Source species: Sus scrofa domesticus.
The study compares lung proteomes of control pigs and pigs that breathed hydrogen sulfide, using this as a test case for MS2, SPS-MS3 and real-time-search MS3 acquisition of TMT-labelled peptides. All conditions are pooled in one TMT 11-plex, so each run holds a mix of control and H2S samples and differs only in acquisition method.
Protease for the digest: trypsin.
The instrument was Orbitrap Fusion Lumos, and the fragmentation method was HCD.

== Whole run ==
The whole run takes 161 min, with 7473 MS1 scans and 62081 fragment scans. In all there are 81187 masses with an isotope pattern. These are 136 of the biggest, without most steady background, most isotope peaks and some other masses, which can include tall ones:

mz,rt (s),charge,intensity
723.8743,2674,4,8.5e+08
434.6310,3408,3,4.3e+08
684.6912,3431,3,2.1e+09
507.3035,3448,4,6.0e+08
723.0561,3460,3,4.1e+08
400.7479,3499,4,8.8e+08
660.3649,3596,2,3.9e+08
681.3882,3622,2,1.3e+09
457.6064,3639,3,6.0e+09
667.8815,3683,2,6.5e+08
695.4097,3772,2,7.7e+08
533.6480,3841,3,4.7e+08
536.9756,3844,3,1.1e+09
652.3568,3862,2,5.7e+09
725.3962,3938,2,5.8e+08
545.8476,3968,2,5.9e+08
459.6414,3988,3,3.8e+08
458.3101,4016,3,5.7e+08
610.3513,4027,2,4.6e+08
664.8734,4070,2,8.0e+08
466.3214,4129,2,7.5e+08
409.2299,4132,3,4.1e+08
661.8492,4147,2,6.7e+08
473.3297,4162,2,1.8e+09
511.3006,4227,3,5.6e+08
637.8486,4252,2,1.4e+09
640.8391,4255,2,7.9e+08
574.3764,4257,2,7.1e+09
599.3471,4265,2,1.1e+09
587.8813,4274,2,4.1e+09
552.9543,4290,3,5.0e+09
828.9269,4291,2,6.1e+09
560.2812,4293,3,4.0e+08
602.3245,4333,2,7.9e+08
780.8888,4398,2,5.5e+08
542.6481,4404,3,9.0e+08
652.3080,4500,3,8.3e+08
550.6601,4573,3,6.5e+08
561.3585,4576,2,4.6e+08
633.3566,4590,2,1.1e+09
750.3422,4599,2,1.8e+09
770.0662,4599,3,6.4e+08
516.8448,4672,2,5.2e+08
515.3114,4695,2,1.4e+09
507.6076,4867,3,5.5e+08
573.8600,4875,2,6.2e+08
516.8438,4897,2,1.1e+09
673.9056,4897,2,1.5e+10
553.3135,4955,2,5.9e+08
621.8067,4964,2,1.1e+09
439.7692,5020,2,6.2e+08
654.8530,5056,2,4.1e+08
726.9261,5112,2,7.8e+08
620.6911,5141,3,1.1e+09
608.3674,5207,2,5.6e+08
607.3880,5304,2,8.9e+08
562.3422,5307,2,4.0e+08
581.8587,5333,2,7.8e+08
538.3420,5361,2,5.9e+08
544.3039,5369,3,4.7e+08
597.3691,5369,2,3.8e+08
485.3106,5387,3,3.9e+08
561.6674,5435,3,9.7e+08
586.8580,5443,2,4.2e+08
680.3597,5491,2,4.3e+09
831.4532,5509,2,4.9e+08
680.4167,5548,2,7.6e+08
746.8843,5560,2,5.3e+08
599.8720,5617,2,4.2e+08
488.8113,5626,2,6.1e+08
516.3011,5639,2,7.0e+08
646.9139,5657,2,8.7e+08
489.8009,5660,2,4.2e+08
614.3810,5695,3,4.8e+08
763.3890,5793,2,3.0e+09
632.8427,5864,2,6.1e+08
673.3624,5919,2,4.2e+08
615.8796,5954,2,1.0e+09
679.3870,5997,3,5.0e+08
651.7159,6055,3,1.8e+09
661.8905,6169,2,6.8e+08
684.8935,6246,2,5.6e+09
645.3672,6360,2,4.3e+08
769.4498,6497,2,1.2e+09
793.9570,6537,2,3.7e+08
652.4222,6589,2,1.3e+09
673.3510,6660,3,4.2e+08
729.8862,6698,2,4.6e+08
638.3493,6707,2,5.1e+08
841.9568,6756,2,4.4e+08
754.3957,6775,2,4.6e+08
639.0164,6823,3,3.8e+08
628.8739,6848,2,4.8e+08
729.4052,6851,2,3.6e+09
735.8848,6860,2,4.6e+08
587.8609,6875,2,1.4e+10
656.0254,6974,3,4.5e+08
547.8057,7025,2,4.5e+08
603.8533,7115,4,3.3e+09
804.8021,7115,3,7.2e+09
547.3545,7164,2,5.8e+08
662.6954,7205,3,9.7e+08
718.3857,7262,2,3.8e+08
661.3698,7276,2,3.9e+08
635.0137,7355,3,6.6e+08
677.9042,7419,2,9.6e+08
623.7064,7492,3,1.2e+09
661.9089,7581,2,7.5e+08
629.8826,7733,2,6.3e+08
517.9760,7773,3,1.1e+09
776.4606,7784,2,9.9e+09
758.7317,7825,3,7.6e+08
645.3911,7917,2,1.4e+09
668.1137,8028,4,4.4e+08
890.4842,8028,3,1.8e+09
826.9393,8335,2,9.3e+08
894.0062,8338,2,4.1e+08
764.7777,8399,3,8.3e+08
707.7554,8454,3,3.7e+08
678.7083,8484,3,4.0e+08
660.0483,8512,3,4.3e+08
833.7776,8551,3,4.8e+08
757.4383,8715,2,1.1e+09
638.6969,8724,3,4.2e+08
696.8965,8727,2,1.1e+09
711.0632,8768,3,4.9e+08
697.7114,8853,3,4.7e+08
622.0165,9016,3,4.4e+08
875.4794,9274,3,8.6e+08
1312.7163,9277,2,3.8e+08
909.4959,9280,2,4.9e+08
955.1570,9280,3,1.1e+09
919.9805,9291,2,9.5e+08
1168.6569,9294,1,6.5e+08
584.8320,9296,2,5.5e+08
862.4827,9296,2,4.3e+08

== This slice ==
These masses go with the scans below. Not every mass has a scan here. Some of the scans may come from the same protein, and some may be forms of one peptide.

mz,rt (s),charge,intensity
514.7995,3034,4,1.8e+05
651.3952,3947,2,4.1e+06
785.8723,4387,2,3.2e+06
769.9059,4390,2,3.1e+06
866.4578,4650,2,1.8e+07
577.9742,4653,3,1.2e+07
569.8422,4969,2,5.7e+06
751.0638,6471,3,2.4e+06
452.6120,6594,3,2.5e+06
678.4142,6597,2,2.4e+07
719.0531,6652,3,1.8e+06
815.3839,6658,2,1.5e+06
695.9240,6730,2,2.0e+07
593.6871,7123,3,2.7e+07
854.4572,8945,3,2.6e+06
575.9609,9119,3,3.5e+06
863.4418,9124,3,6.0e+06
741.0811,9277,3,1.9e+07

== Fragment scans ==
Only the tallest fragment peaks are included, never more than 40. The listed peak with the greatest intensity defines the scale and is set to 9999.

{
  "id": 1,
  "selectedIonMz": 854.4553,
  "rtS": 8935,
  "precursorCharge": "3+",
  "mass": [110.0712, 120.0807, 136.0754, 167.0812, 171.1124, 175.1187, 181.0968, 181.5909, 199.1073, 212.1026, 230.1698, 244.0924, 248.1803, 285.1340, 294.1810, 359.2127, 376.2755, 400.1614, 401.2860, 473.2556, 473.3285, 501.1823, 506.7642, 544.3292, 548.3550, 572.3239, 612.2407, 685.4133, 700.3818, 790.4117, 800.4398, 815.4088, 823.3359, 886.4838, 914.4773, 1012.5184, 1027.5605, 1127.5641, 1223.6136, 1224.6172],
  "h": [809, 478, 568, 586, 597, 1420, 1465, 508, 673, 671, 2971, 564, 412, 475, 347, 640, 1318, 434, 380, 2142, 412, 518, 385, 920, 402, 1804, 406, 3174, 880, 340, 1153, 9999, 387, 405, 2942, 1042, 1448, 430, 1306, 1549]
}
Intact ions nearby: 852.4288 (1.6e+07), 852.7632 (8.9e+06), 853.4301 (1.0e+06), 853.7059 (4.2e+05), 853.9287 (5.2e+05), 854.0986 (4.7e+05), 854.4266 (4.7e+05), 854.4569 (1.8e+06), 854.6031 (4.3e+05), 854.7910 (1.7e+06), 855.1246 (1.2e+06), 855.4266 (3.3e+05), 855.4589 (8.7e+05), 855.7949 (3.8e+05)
What each peak is:
H immonium: 110.0712
F immonium: 120.0807
int. PT-28: 171.1124
y1: 175.1187
int. PT-18: 181.0968
int. PT: 199.1073
int. PN: 212.1026
whole tag: 230.1698
int. QD: 244.0924
int. HF: 285.1340
b1: 359.2127
int. DHF: 400.1614
y3: 401.2860
b2: 473.2556
y8^2+: 506.7642
a3: 544.3292
y4: 548.3550
b3: 572.3239
int. PDDHF: 612.2407
y5: 685.4133
b4: 700.3818
y6: 800.4398
b5: 815.4088
a6: 886.4838
b6: 914.4773
y8: 1012.5184
b7: 1027.5605
y10: 1223.6136
y10 M+1: 1224.6172
Possible sequences:
* (+229.16)-ENVQDVLPTLPNPDDHFLLR - 99%

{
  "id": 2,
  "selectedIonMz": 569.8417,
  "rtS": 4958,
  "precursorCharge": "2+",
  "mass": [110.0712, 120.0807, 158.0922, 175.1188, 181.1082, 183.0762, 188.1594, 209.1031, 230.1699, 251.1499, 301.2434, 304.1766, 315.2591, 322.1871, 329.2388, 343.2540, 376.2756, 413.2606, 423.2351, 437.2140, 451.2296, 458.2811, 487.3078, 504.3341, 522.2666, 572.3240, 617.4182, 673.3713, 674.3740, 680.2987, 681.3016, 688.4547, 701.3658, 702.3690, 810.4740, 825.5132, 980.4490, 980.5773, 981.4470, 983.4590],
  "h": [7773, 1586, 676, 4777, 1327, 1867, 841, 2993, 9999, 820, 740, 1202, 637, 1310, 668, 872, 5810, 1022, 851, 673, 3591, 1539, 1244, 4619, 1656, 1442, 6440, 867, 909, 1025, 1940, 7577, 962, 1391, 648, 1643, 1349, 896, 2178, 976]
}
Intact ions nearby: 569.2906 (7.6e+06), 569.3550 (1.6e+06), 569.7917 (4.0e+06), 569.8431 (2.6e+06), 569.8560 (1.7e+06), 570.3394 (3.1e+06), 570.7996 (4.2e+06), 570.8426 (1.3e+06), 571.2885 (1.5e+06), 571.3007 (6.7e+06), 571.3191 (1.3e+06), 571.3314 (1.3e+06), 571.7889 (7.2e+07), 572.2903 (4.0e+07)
What each peak is:
H immonium: 110.0712
int. HA-28: 181.1082
b2-18: 183.0762
int. HA: 209.1031
whole tag: 230.1699
int. LH: 251.1499
int. ALH: 322.1871
y1: 376.2756
y5^2+: 413.2606
a4: 423.2351
b4: 451.2296
y2-17: 487.3078
y2: 504.3341
b5: 522.2666
y3: 617.4182
y4: 688.4547
y5: 825.5132
Possible sequences:
* (+42.01)-SALHALQK(+229.16) - 99%
Apparently also in the isolation window: (+229.16)-LDNEFDR/2 at m/z 569.29, with y1 175.1188, y3 437.2140, b2 458.2811, b3 572.3240, y5 680.2987, b4 701.3658

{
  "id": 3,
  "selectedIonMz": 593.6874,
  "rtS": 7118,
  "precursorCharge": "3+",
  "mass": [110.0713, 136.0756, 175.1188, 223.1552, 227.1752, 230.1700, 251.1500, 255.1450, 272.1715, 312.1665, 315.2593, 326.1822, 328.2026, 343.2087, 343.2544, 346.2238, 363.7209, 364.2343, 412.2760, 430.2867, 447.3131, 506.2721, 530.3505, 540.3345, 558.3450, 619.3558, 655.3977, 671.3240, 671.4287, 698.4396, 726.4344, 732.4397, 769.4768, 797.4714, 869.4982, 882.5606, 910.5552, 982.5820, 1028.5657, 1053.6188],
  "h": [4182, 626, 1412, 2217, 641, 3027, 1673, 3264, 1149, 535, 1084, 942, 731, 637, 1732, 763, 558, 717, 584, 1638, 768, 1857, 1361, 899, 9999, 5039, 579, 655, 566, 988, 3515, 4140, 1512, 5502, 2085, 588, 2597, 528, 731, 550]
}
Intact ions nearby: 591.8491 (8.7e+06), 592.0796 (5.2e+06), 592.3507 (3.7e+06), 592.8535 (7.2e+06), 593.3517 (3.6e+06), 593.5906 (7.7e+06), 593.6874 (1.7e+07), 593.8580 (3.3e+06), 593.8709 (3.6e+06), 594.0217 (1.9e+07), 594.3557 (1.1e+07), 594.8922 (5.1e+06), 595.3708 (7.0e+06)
What each peak is:
H immonium: 110.0713
Y immonium: 136.0756
y1: 175.1188
int. LH-28: 223.1552
int. IL: 227.1752
whole tag: 230.1700
int. LH: 251.1500
y2-17: 255.1450
y2: 272.1715
a1: 315.2593
y3-17: 326.1822
y3: 343.2087
b1: 343.2544
int. LHI: 364.2343
b2-18: 412.2760
b2: 430.2867
y4: 506.2721
a3: 530.3505
b3-18: 540.3345
b3: 558.3450
y5: 619.3558
b4: 655.3977
a5: 698.4396
b5: 726.4344
y6: 732.4397
a6: 769.4768
b6: 797.4714
y7: 869.4982
a7: 882.5606
b7: 910.5552
y8: 982.5820
y9: 1053.6188
Possible sequences:
* (+229.16)-ISQPAALHILYAPR - 99%

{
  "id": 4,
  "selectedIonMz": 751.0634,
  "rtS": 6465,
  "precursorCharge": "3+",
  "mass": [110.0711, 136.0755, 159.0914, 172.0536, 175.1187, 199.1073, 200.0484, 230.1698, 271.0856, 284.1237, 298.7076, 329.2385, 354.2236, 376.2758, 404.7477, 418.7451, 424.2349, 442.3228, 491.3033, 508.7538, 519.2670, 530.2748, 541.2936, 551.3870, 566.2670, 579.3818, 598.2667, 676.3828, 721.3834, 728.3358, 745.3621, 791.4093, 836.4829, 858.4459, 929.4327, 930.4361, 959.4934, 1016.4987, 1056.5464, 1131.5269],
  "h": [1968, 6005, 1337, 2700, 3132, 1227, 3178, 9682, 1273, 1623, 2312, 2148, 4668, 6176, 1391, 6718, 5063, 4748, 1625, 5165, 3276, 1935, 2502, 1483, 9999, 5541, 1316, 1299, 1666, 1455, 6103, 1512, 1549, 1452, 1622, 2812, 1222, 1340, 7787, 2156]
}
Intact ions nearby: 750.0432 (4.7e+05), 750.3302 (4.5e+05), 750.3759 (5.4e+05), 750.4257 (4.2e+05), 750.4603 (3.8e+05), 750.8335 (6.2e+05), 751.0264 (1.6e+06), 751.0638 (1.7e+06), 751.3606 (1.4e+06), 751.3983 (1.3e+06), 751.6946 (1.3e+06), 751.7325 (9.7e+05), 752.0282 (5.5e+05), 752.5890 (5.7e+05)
What each peak is:
H immonium: 110.0711
Y immonium: 136.0755
whole tag: 230.1698
b1: 329.2385
b4^2+: 354.2236
y1: 376.2758
b5^2+: 418.7451
b2: 442.3228
y2: 491.3033
a3: 551.3870
b3: 579.3818
y4: 676.3828
y5: 791.4093
b5: 836.4829
Possible sequences:
* (+229.16)-VLHQELQGYYDNADK(+229.16) - 99%
Apparently also in the isolation window: (+229.16)-DRGPM(+15.99)YDDPTLPEGWTR/3 at m/z 751.03, with y1 175.1187, y4 519.2670, y6 745.3621, y7 858.4459, y8 959.4934, y9 1056.5464

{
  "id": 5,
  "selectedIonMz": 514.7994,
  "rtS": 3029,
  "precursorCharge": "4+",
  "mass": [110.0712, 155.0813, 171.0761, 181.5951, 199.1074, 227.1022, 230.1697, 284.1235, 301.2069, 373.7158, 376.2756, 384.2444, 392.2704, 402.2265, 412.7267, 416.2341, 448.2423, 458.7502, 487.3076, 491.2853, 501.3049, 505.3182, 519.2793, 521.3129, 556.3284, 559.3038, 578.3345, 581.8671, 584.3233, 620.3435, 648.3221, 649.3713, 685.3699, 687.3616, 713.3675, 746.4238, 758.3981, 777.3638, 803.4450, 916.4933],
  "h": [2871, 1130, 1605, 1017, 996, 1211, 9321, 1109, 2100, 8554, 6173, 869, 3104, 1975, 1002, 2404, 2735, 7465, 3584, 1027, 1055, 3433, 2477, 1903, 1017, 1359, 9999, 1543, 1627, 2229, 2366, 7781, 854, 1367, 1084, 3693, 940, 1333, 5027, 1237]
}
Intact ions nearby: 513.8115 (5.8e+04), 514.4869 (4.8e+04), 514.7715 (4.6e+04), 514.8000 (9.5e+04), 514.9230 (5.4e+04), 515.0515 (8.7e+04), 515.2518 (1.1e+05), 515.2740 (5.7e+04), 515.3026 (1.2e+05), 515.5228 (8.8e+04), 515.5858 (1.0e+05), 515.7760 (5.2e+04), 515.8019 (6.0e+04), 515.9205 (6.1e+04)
What each peak is:
H immonium: 110.0712
whole tag: 230.1697
b1: 301.2069
y1: 376.2756
b4: 559.3038
b5: 687.3616
b6: 758.3981
Possible sequences:
* (+229.16)-ANSGQAHK(+229.16)DEALK(+229.16) - 90%

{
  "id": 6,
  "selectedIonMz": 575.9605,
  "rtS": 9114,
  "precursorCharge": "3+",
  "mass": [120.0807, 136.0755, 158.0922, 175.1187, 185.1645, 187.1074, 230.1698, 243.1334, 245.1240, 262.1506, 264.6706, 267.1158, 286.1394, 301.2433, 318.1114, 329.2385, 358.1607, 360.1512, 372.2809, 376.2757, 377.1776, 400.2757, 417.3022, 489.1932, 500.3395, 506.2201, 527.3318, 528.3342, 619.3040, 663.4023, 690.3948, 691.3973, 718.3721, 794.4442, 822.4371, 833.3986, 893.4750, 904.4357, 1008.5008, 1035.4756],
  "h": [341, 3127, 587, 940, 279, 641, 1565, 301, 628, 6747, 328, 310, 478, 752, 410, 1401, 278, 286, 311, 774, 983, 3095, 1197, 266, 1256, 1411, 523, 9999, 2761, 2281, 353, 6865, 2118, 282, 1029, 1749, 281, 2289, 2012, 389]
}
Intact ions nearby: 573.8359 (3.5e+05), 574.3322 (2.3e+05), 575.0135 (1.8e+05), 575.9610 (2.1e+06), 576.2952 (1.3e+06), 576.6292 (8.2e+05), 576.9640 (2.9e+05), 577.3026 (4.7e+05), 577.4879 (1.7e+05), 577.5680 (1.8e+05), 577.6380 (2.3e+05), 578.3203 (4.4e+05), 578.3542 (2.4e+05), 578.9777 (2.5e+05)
What each peak is:
Y immonium: 136.0755
y1-17: 158.0922
y1: 175.1187
whole tag: 230.1698
int. LE: 243.1334
y2-17: 245.1240
y2: 262.1506
int. ADV: 286.1394
a1: 301.2433
int. MAD: 318.1114
b1: 329.2385
int. LED: 358.1607
y3-17: 360.1512
a2: 372.2809
y3: 377.1776
b2: 400.2757
y4-17: 489.1932
a3: 500.3395
y4: 506.2201
b3: 528.3342
y5: 619.3040
a4: 663.4023
b4: 691.3973
y6: 718.3721
a5: 794.4442
b5: 822.4371
y7: 833.3986
b6: 893.4750
y8: 904.4357
b7: 1008.5008
y9: 1035.4756
Possible sequences:
* (+229.16)-VAQYMADVLEDSR - 99%

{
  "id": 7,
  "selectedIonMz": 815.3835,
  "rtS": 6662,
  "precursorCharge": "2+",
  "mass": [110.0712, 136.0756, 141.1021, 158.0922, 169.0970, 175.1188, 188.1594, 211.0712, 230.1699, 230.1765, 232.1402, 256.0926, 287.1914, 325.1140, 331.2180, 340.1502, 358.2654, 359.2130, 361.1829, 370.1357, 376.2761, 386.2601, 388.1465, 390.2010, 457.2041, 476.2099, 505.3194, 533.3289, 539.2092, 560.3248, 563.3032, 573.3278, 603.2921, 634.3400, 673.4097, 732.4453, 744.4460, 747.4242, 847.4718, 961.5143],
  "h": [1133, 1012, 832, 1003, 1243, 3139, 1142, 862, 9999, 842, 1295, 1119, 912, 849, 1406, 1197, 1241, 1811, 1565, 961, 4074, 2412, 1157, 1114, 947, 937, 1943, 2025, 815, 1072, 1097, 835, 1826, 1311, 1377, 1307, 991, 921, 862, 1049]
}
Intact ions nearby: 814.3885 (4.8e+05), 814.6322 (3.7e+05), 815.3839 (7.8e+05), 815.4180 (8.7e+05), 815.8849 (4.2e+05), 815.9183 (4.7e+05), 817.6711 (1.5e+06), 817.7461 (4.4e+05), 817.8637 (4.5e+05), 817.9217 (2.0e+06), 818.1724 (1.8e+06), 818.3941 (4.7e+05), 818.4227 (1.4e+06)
What each peak is:
Y immonium: 136.0756
y1-17: 158.0922
y1: 175.1188
whole tag: 230.1699
y2: 232.1402
a1: 331.2180
b1: 359.2130
y3: 361.1829
y4: 476.2099
b3: 563.3032
b4: 634.3400
b5: 747.4242
Possible sequences:
* (+229.16)-EGFALYEDDEGR - 99%

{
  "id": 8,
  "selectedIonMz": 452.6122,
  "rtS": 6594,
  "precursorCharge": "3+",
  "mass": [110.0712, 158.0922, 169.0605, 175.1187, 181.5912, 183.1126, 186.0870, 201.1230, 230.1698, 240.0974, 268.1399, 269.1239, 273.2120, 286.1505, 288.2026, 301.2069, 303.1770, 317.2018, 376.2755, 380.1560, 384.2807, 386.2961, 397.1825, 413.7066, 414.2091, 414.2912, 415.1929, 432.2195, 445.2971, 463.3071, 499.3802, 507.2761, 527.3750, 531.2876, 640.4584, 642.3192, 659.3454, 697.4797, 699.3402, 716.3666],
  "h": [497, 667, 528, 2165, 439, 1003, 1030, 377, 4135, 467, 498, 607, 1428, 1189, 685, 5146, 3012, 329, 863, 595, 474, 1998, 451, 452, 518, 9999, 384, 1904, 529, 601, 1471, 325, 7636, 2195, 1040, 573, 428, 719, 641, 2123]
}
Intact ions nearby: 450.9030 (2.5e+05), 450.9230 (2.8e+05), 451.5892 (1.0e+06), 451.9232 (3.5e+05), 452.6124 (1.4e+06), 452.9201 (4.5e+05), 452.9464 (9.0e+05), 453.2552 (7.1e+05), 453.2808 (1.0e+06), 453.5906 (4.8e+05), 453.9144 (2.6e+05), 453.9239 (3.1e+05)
What each peak is:
y1-17: 158.0922
y1: 175.1187
int. GQ: 186.0870
whole tag: 230.1698
a1: 273.2120
y2-17: 286.1505
b1: 301.2069
y2: 303.1770
a2: 386.2961
y3-18: 414.2091
b2: 414.2912
y3-17: 415.1929
y3: 432.2195
a3: 499.3802
b3: 527.3750
y4: 531.2876
b4: 640.4584
y5-17: 642.3192
y5: 659.3454
b5: 697.4797
y6-17: 699.3402
y6: 716.3666
Possible sequences:
* (+229.16)-ALLLGQVEQR - 99%

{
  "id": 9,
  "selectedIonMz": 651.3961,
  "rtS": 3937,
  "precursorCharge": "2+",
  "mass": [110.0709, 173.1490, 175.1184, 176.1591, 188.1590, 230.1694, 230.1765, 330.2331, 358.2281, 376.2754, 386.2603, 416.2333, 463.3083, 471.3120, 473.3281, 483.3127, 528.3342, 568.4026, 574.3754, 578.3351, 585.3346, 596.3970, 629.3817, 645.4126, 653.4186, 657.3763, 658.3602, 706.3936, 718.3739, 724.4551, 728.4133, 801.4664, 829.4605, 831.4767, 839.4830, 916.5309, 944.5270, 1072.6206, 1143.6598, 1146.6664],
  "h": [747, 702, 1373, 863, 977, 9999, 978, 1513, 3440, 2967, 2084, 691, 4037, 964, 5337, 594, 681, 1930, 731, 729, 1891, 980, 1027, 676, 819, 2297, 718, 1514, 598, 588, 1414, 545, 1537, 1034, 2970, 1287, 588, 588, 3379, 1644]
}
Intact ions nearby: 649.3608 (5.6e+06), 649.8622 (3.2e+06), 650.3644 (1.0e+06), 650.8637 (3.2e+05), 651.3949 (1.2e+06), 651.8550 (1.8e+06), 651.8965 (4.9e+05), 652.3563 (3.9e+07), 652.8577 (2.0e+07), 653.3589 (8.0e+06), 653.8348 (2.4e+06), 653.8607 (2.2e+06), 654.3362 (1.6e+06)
What each peak is:
whole tag: 230.1694
a1: 330.2331
b1: 358.2281
y1: 376.2754
b2: 471.3120
y2: 473.3281
b3: 528.3342
y3: 574.3754
a4: 629.3817
y4: 645.4126
b4: 657.3763
b5: 728.4133
a6: 801.4664
b6: 829.4605
y6: 831.4767
Possible sequences:
* (+229.16)-QLGEATPK(+229.16) - 99%

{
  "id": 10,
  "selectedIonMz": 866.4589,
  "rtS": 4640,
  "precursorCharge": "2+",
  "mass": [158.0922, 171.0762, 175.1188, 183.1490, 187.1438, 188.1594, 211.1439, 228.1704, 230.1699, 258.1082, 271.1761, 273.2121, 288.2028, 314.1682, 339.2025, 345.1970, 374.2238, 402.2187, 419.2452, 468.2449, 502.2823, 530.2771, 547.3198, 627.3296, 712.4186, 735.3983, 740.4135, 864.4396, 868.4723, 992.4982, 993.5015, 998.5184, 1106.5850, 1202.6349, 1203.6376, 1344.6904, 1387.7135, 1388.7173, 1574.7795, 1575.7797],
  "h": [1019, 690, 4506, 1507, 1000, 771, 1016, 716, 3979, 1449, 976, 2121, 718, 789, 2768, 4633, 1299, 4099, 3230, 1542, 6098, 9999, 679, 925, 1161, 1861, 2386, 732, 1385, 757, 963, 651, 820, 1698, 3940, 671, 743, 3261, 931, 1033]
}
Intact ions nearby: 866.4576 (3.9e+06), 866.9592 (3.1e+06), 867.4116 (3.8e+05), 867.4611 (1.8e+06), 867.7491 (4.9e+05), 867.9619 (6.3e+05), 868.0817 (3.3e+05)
What each peak is:
y1-17: 158.0922
y1: 175.1188
int. PL-28: 183.1490
int. PL: 211.1439
whole tag: 230.1699
int. QE: 258.1082
y2-17: 271.1761
y2: 288.2028
int. QPL: 339.2025
b1: 345.1970
a2: 374.2238
b2: 402.2187
int. PLQE: 468.2449
a3: 502.2823
b3: 530.2771
y5: 547.3198
b4: 627.3296
a5: 712.4186
y7: 735.3983
b5: 740.4135
y8: 864.4396
b6: 868.4723
y9: 992.4982
y11: 1202.6349
y13: 1387.7135
Possible sequences:
* (+229.16)-DGQPLQESTSATLR - 99%

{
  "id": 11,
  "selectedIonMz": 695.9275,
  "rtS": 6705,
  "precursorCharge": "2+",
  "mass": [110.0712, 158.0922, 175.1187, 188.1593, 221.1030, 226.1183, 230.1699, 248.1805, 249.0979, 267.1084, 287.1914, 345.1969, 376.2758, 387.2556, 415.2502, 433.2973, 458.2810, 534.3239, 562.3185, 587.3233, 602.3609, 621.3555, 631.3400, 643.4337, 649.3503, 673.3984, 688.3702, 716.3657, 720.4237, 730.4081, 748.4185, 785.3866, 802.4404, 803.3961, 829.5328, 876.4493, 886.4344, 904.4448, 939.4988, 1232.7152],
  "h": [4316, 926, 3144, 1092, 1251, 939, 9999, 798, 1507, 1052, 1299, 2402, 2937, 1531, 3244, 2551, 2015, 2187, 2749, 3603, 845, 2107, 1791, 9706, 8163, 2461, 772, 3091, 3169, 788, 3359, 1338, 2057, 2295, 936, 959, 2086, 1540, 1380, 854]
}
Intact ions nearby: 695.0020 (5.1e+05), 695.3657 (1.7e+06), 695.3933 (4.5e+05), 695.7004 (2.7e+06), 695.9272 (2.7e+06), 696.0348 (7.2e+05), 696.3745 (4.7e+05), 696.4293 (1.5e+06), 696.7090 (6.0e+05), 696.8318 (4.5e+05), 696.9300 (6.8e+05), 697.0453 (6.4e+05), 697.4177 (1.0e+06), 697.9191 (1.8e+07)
What each peak is:
whole tag: 230.1699
b1: 287.1914
y1: 376.2758
a2: 387.2556
b2: 415.2502
y2: 433.2973
a3: 534.3239
b3: 562.3185
a4: 621.3555
b4-18: 631.3400
y4: 643.4337
b4: 649.3503
a5: 720.4237
b5-18: 730.4081
b5: 748.4185
y6: 829.5328
Possible sequences:
* (+229.16)-GQFSVPLGK(+229.16) - 99%

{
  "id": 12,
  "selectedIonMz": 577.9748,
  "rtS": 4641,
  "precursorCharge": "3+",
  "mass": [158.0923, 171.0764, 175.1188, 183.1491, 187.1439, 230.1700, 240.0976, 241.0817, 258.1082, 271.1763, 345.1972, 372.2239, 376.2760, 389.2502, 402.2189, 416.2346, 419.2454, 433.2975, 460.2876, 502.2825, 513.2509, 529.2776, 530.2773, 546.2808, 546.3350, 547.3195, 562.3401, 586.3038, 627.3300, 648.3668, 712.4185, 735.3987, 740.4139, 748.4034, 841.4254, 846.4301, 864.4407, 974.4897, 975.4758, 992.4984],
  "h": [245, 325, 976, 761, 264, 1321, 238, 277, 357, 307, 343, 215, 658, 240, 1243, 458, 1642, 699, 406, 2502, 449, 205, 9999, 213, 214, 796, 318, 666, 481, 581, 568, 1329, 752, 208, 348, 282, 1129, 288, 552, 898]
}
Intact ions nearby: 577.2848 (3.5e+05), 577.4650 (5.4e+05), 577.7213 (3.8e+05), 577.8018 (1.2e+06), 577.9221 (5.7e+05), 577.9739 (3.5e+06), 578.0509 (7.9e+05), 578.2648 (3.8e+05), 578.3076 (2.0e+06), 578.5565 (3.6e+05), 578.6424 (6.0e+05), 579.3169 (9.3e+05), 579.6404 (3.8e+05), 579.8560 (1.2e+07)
Same neutral mass as scan 10, at another charge and at about the same time. The peaks in common include scan 10's b3, b4, b5, y1, y5, y7, y8 and y9.
What each peak is:
y1-17: 158.0923
y1: 175.1188
whole tag: 230.1700
int. QE-18: 240.0976
int. QE: 258.1082
y2-17: 271.1763
b1: 345.1972
y3-17: 372.2239
y3: 389.2502
b2: 402.2189
y4: 460.2876
a3: 502.2825
b3-17: 513.2509
b3: 530.2773
y5: 547.3195
b4: 627.3300
y6: 648.3668
a5: 712.4185
y7: 735.3987
b5: 740.4139
y8-18: 846.4301
y8: 864.4407
y9-18: 974.4897
y9-17: 975.4758
y9: 992.4984
Possible sequences:
* (+229.16)-DGQPLQESTSATLR - 99%

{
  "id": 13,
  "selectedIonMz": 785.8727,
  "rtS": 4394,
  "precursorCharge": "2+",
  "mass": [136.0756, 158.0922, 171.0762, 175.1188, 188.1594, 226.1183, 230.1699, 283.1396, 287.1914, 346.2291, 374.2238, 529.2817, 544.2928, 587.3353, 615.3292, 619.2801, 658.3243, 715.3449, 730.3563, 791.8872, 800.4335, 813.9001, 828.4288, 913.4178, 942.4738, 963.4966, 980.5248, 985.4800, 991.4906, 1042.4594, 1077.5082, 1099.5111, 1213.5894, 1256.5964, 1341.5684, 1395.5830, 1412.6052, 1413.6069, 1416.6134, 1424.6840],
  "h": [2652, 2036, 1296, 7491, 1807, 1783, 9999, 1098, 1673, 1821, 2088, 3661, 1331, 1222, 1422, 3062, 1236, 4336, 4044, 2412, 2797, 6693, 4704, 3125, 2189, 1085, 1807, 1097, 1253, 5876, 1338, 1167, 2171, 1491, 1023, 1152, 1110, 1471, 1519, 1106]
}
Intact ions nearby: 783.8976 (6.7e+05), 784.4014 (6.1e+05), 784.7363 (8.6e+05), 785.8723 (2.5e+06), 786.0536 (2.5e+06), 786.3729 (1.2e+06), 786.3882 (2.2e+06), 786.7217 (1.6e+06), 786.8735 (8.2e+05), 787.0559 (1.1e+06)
What each peak is:
Y immonium: 136.0756
y1-17: 158.0922
y1: 175.1188
whole tag: 230.1699
b3: 529.2817
b4: 658.3243
b5: 715.3449
a6: 800.4335
b6: 828.4288
y8: 913.4178
a7: 963.4966
b7: 991.4906
y9: 1042.4594
Possible sequences:
* (+229.16)-PSDEGLYSC(+57.02)SAR - 99%

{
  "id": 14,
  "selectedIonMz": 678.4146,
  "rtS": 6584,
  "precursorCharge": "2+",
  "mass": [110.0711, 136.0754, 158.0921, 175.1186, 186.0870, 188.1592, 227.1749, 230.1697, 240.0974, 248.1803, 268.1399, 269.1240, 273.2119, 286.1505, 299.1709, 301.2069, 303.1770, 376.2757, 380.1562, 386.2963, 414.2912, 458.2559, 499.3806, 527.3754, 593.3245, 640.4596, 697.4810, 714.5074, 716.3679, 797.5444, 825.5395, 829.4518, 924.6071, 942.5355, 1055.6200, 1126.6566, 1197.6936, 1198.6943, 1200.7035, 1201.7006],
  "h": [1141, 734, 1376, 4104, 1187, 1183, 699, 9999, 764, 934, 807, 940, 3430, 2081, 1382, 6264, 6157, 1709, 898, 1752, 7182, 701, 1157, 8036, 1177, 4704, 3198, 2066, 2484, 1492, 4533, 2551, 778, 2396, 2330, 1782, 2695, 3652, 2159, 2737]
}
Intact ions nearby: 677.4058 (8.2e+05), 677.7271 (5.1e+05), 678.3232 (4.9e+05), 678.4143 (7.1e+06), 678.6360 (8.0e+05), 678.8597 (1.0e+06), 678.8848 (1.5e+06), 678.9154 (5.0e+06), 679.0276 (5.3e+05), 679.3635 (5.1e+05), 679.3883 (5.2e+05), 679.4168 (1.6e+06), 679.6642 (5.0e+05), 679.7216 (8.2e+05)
The same neutral mass as scan 8, in a different charge state and at about the same time. Shared peaks include scan 8's b1, b2, b3, b4, b5, y1, y2 and y6.
What each peak is:
y1-17: 158.0921
y1: 175.1186
int. GQ: 186.0870
int. LL: 227.1749
whole tag: 230.1697
a1: 273.2119
y2-17: 286.1505
int. LGQ: 299.1709
b1: 301.2069
y2: 303.1770
a2: 386.2963
b2: 414.2912
a3: 499.3806
b3: 527.3754
b4: 640.4596
b5: 697.4810
y6: 716.3679
a6: 797.5444
b6: 825.5395
y7: 829.4518
b7: 924.6071
y8: 942.5355
y9: 1055.6200
Possible sequences:
* (+229.16)-ALLLGQVEQR - 99%

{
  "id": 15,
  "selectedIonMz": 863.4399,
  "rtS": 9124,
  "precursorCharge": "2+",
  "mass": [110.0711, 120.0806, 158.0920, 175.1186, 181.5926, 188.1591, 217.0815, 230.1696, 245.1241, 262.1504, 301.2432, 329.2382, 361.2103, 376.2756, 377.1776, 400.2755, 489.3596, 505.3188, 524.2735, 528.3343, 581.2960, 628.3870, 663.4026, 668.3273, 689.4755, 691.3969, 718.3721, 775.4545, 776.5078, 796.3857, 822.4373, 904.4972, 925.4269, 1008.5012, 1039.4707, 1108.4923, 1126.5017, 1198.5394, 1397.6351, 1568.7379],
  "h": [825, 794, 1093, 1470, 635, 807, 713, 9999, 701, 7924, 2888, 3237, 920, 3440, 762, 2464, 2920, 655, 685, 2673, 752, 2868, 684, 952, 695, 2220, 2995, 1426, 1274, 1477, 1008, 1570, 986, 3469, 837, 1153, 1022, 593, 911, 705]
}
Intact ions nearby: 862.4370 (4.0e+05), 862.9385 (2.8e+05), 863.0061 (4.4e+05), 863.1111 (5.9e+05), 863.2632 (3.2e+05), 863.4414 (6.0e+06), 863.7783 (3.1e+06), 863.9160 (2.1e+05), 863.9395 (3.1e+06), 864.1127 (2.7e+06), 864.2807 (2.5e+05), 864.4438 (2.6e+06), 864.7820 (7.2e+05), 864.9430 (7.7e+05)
The same neutral mass as scan 6, in a different charge state and at about the same time. Shared peaks include that scan's b3, b4, b5, b7, y1, y2, y3 and y6.
What each peak is:
y1-17: 158.0920
y1: 175.1186
whole tag: 230.1696
y2-17: 245.1241
y2: 262.1504
a1: 301.2432
b1: 329.2382
y3: 377.1776
b2: 400.2755
b3: 528.3343
a4: 663.4026
b4: 691.3969
y6: 718.3721
b5: 822.4373
b7: 1008.5012
y10: 1198.5394
y12: 1397.6351
Possible sequences:
* (+229.16)-VAQYMADVLEDSR - 99%

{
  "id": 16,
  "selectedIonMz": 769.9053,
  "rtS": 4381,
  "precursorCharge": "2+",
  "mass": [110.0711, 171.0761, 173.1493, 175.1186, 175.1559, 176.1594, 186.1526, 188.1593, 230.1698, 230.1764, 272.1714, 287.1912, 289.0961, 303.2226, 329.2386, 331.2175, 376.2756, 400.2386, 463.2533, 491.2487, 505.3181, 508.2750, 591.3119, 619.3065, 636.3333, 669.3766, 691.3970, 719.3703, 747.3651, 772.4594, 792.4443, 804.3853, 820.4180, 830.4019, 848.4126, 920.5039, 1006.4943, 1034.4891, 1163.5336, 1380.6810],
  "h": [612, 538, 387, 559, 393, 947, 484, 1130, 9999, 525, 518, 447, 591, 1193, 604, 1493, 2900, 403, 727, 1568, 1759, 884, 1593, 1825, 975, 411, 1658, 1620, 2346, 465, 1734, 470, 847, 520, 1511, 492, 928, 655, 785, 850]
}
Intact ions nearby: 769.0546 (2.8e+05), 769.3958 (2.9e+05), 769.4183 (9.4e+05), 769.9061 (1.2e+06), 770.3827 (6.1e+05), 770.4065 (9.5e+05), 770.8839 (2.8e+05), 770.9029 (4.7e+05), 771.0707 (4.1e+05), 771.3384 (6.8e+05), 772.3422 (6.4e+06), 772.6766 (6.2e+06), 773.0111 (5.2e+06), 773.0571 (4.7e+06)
What each peak is:
whole tag: 230.1698
int. C(+57.02)Q: 289.0961
a1: 303.2226
b1: 331.2175
y1: 376.2756
a2: 463.2533
b2: 491.2487
y2: 505.3181
a3: 591.3119
b3: 619.3065
y3: 691.3970
a4: 719.3703
b4: 747.3651
y4: 792.4443
a5: 820.4180
b5-18: 830.4019
b5: 848.4126
y5: 920.5039
a6: 1006.4943
b6: 1034.4891
b7: 1163.5336
Possible sequences:
* (+229.16)-TC(+57.02)QQTWEK(+229.16) - 99%

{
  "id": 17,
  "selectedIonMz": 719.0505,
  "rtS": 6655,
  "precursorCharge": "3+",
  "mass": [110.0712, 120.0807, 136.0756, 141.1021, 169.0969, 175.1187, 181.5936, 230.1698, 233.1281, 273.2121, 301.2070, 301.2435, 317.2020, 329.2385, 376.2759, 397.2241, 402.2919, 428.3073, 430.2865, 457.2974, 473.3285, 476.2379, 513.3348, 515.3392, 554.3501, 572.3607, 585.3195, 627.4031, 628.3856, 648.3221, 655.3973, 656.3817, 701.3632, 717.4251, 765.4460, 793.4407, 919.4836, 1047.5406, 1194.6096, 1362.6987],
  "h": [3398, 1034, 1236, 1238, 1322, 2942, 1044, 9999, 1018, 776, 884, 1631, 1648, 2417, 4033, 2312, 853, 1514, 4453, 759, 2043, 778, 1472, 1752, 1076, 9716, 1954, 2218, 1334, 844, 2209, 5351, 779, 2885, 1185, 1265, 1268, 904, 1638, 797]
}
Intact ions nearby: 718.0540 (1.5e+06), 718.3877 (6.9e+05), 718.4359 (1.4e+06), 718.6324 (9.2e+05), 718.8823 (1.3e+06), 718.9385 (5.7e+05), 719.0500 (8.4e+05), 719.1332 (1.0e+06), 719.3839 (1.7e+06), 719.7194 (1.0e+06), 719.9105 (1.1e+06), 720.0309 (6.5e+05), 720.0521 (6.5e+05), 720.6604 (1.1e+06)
What each peak is:
H immonium: 110.0712
F immonium: 120.0807
y1: 175.1187
whole tag: 230.1698
b1: 317.2020
b5^2+: 397.2241
a2: 402.2919
b2: 430.2865
a4: 628.3856
b4: 656.3817
y7: 717.4251
a5: 765.4460
b5: 793.4407
y9: 919.4836
y10: 1047.5406
y11: 1194.6096
y13: 1362.6987
Possible sequences:
* (+229.16)-SLPEHPAFQSDTGISALR - 99%

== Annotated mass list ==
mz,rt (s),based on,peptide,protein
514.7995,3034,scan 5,(+229.16)-ANSGQAHK(+229.16)DEALK(+229.16),Angiomotin C-terminal domain-containing protein (A0A8D0ZEM4)
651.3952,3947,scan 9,(+229.16)-QLGEATPK(+229.16),SEC14L2
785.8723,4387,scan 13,(+229.16)-PSDEGLYSC(+57.02)SAR,Sialoadhesin (J9T303)
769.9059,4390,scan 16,(+229.16)-TC(+57.02)QQTWEK(+229.16),ATP6V1C1
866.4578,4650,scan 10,(+229.16)-DGQPLQESTSATLR,Sialoadhesin (J9T303)
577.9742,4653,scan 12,(+229.16)-DGQPLQESTSATLR,Sialoadhesin (J9T303)
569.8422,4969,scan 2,(+42.01)-SALHALQK(+229.16),IFI35
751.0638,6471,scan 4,(+229.16)-VLHQELQGYYDNADK(+229.16),Angiomotin C-terminal domain-containing protein (A0A8D0ZEM4)
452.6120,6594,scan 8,(+229.16)-ALLLGQVEQR,Sialoadhesin (J9T303)
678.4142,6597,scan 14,(+229.16)-ALLLGQVEQR,Sialoadhesin (J9T303)
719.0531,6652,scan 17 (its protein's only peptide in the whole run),(+229.16)-SLPEHPAFQSDTGISALR,TBC1D8B (rests on one peptide)
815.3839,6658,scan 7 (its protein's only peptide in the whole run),(+229.16)-EGFALYEDDEGR,Partitioning defective 3 homolog B (A0A480V836) (rests on one peptide)
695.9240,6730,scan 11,(+229.16)-GQFSVPLGK(+229.16),IFI35
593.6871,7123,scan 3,(+229.16)-ISQPAALHILYAPR,Sialoadhesin (J9T303)
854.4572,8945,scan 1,(+229.16)-ENVQDVLPTLPNPDDHFLLR,SEC14L2
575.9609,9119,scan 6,(+229.16)-VAQYMADVLEDSR,ATP6V1C1
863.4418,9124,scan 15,(+229.16)-VAQYMADVLEDSR,ATP6V1C1
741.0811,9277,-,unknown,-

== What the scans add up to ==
- Scans 1 and 9: 2 peptides of SEC14 like lipid binding 2 (SEC14L2, A0A4X1VC47). These scans cover residues 21-40 and 396-403 of its 468 residues.
- Scans 2 and 11: 2 peptides of Interferon induced protein 35 (IFI35, A0A8D1N9Z1). These scans cover residues 2-9 and 194-202 of its 284 residues.
- Scans 3, 8, 10, 12, 13 and 14: 4 peptides of Sialoadhesin (J9T303). These scans cover residues 87-96, 932-945, 1233-1244 and 1334-1347 of its 1730 residues.
- Scans 4 and 5: 2 peptides of Angiomotin C-terminal domain-containing protein (A0A8D0ZEM4). These scans cover residues 273-285 and 488-502 of its 990 residues.
- Scans 6, 15 and 16: 2 peptides of V-type proton ATPase subunit C (ATP6V1C1, A0A8D1I9H0). These scans cover residues 14-21 and 72-84 of its 397 residues.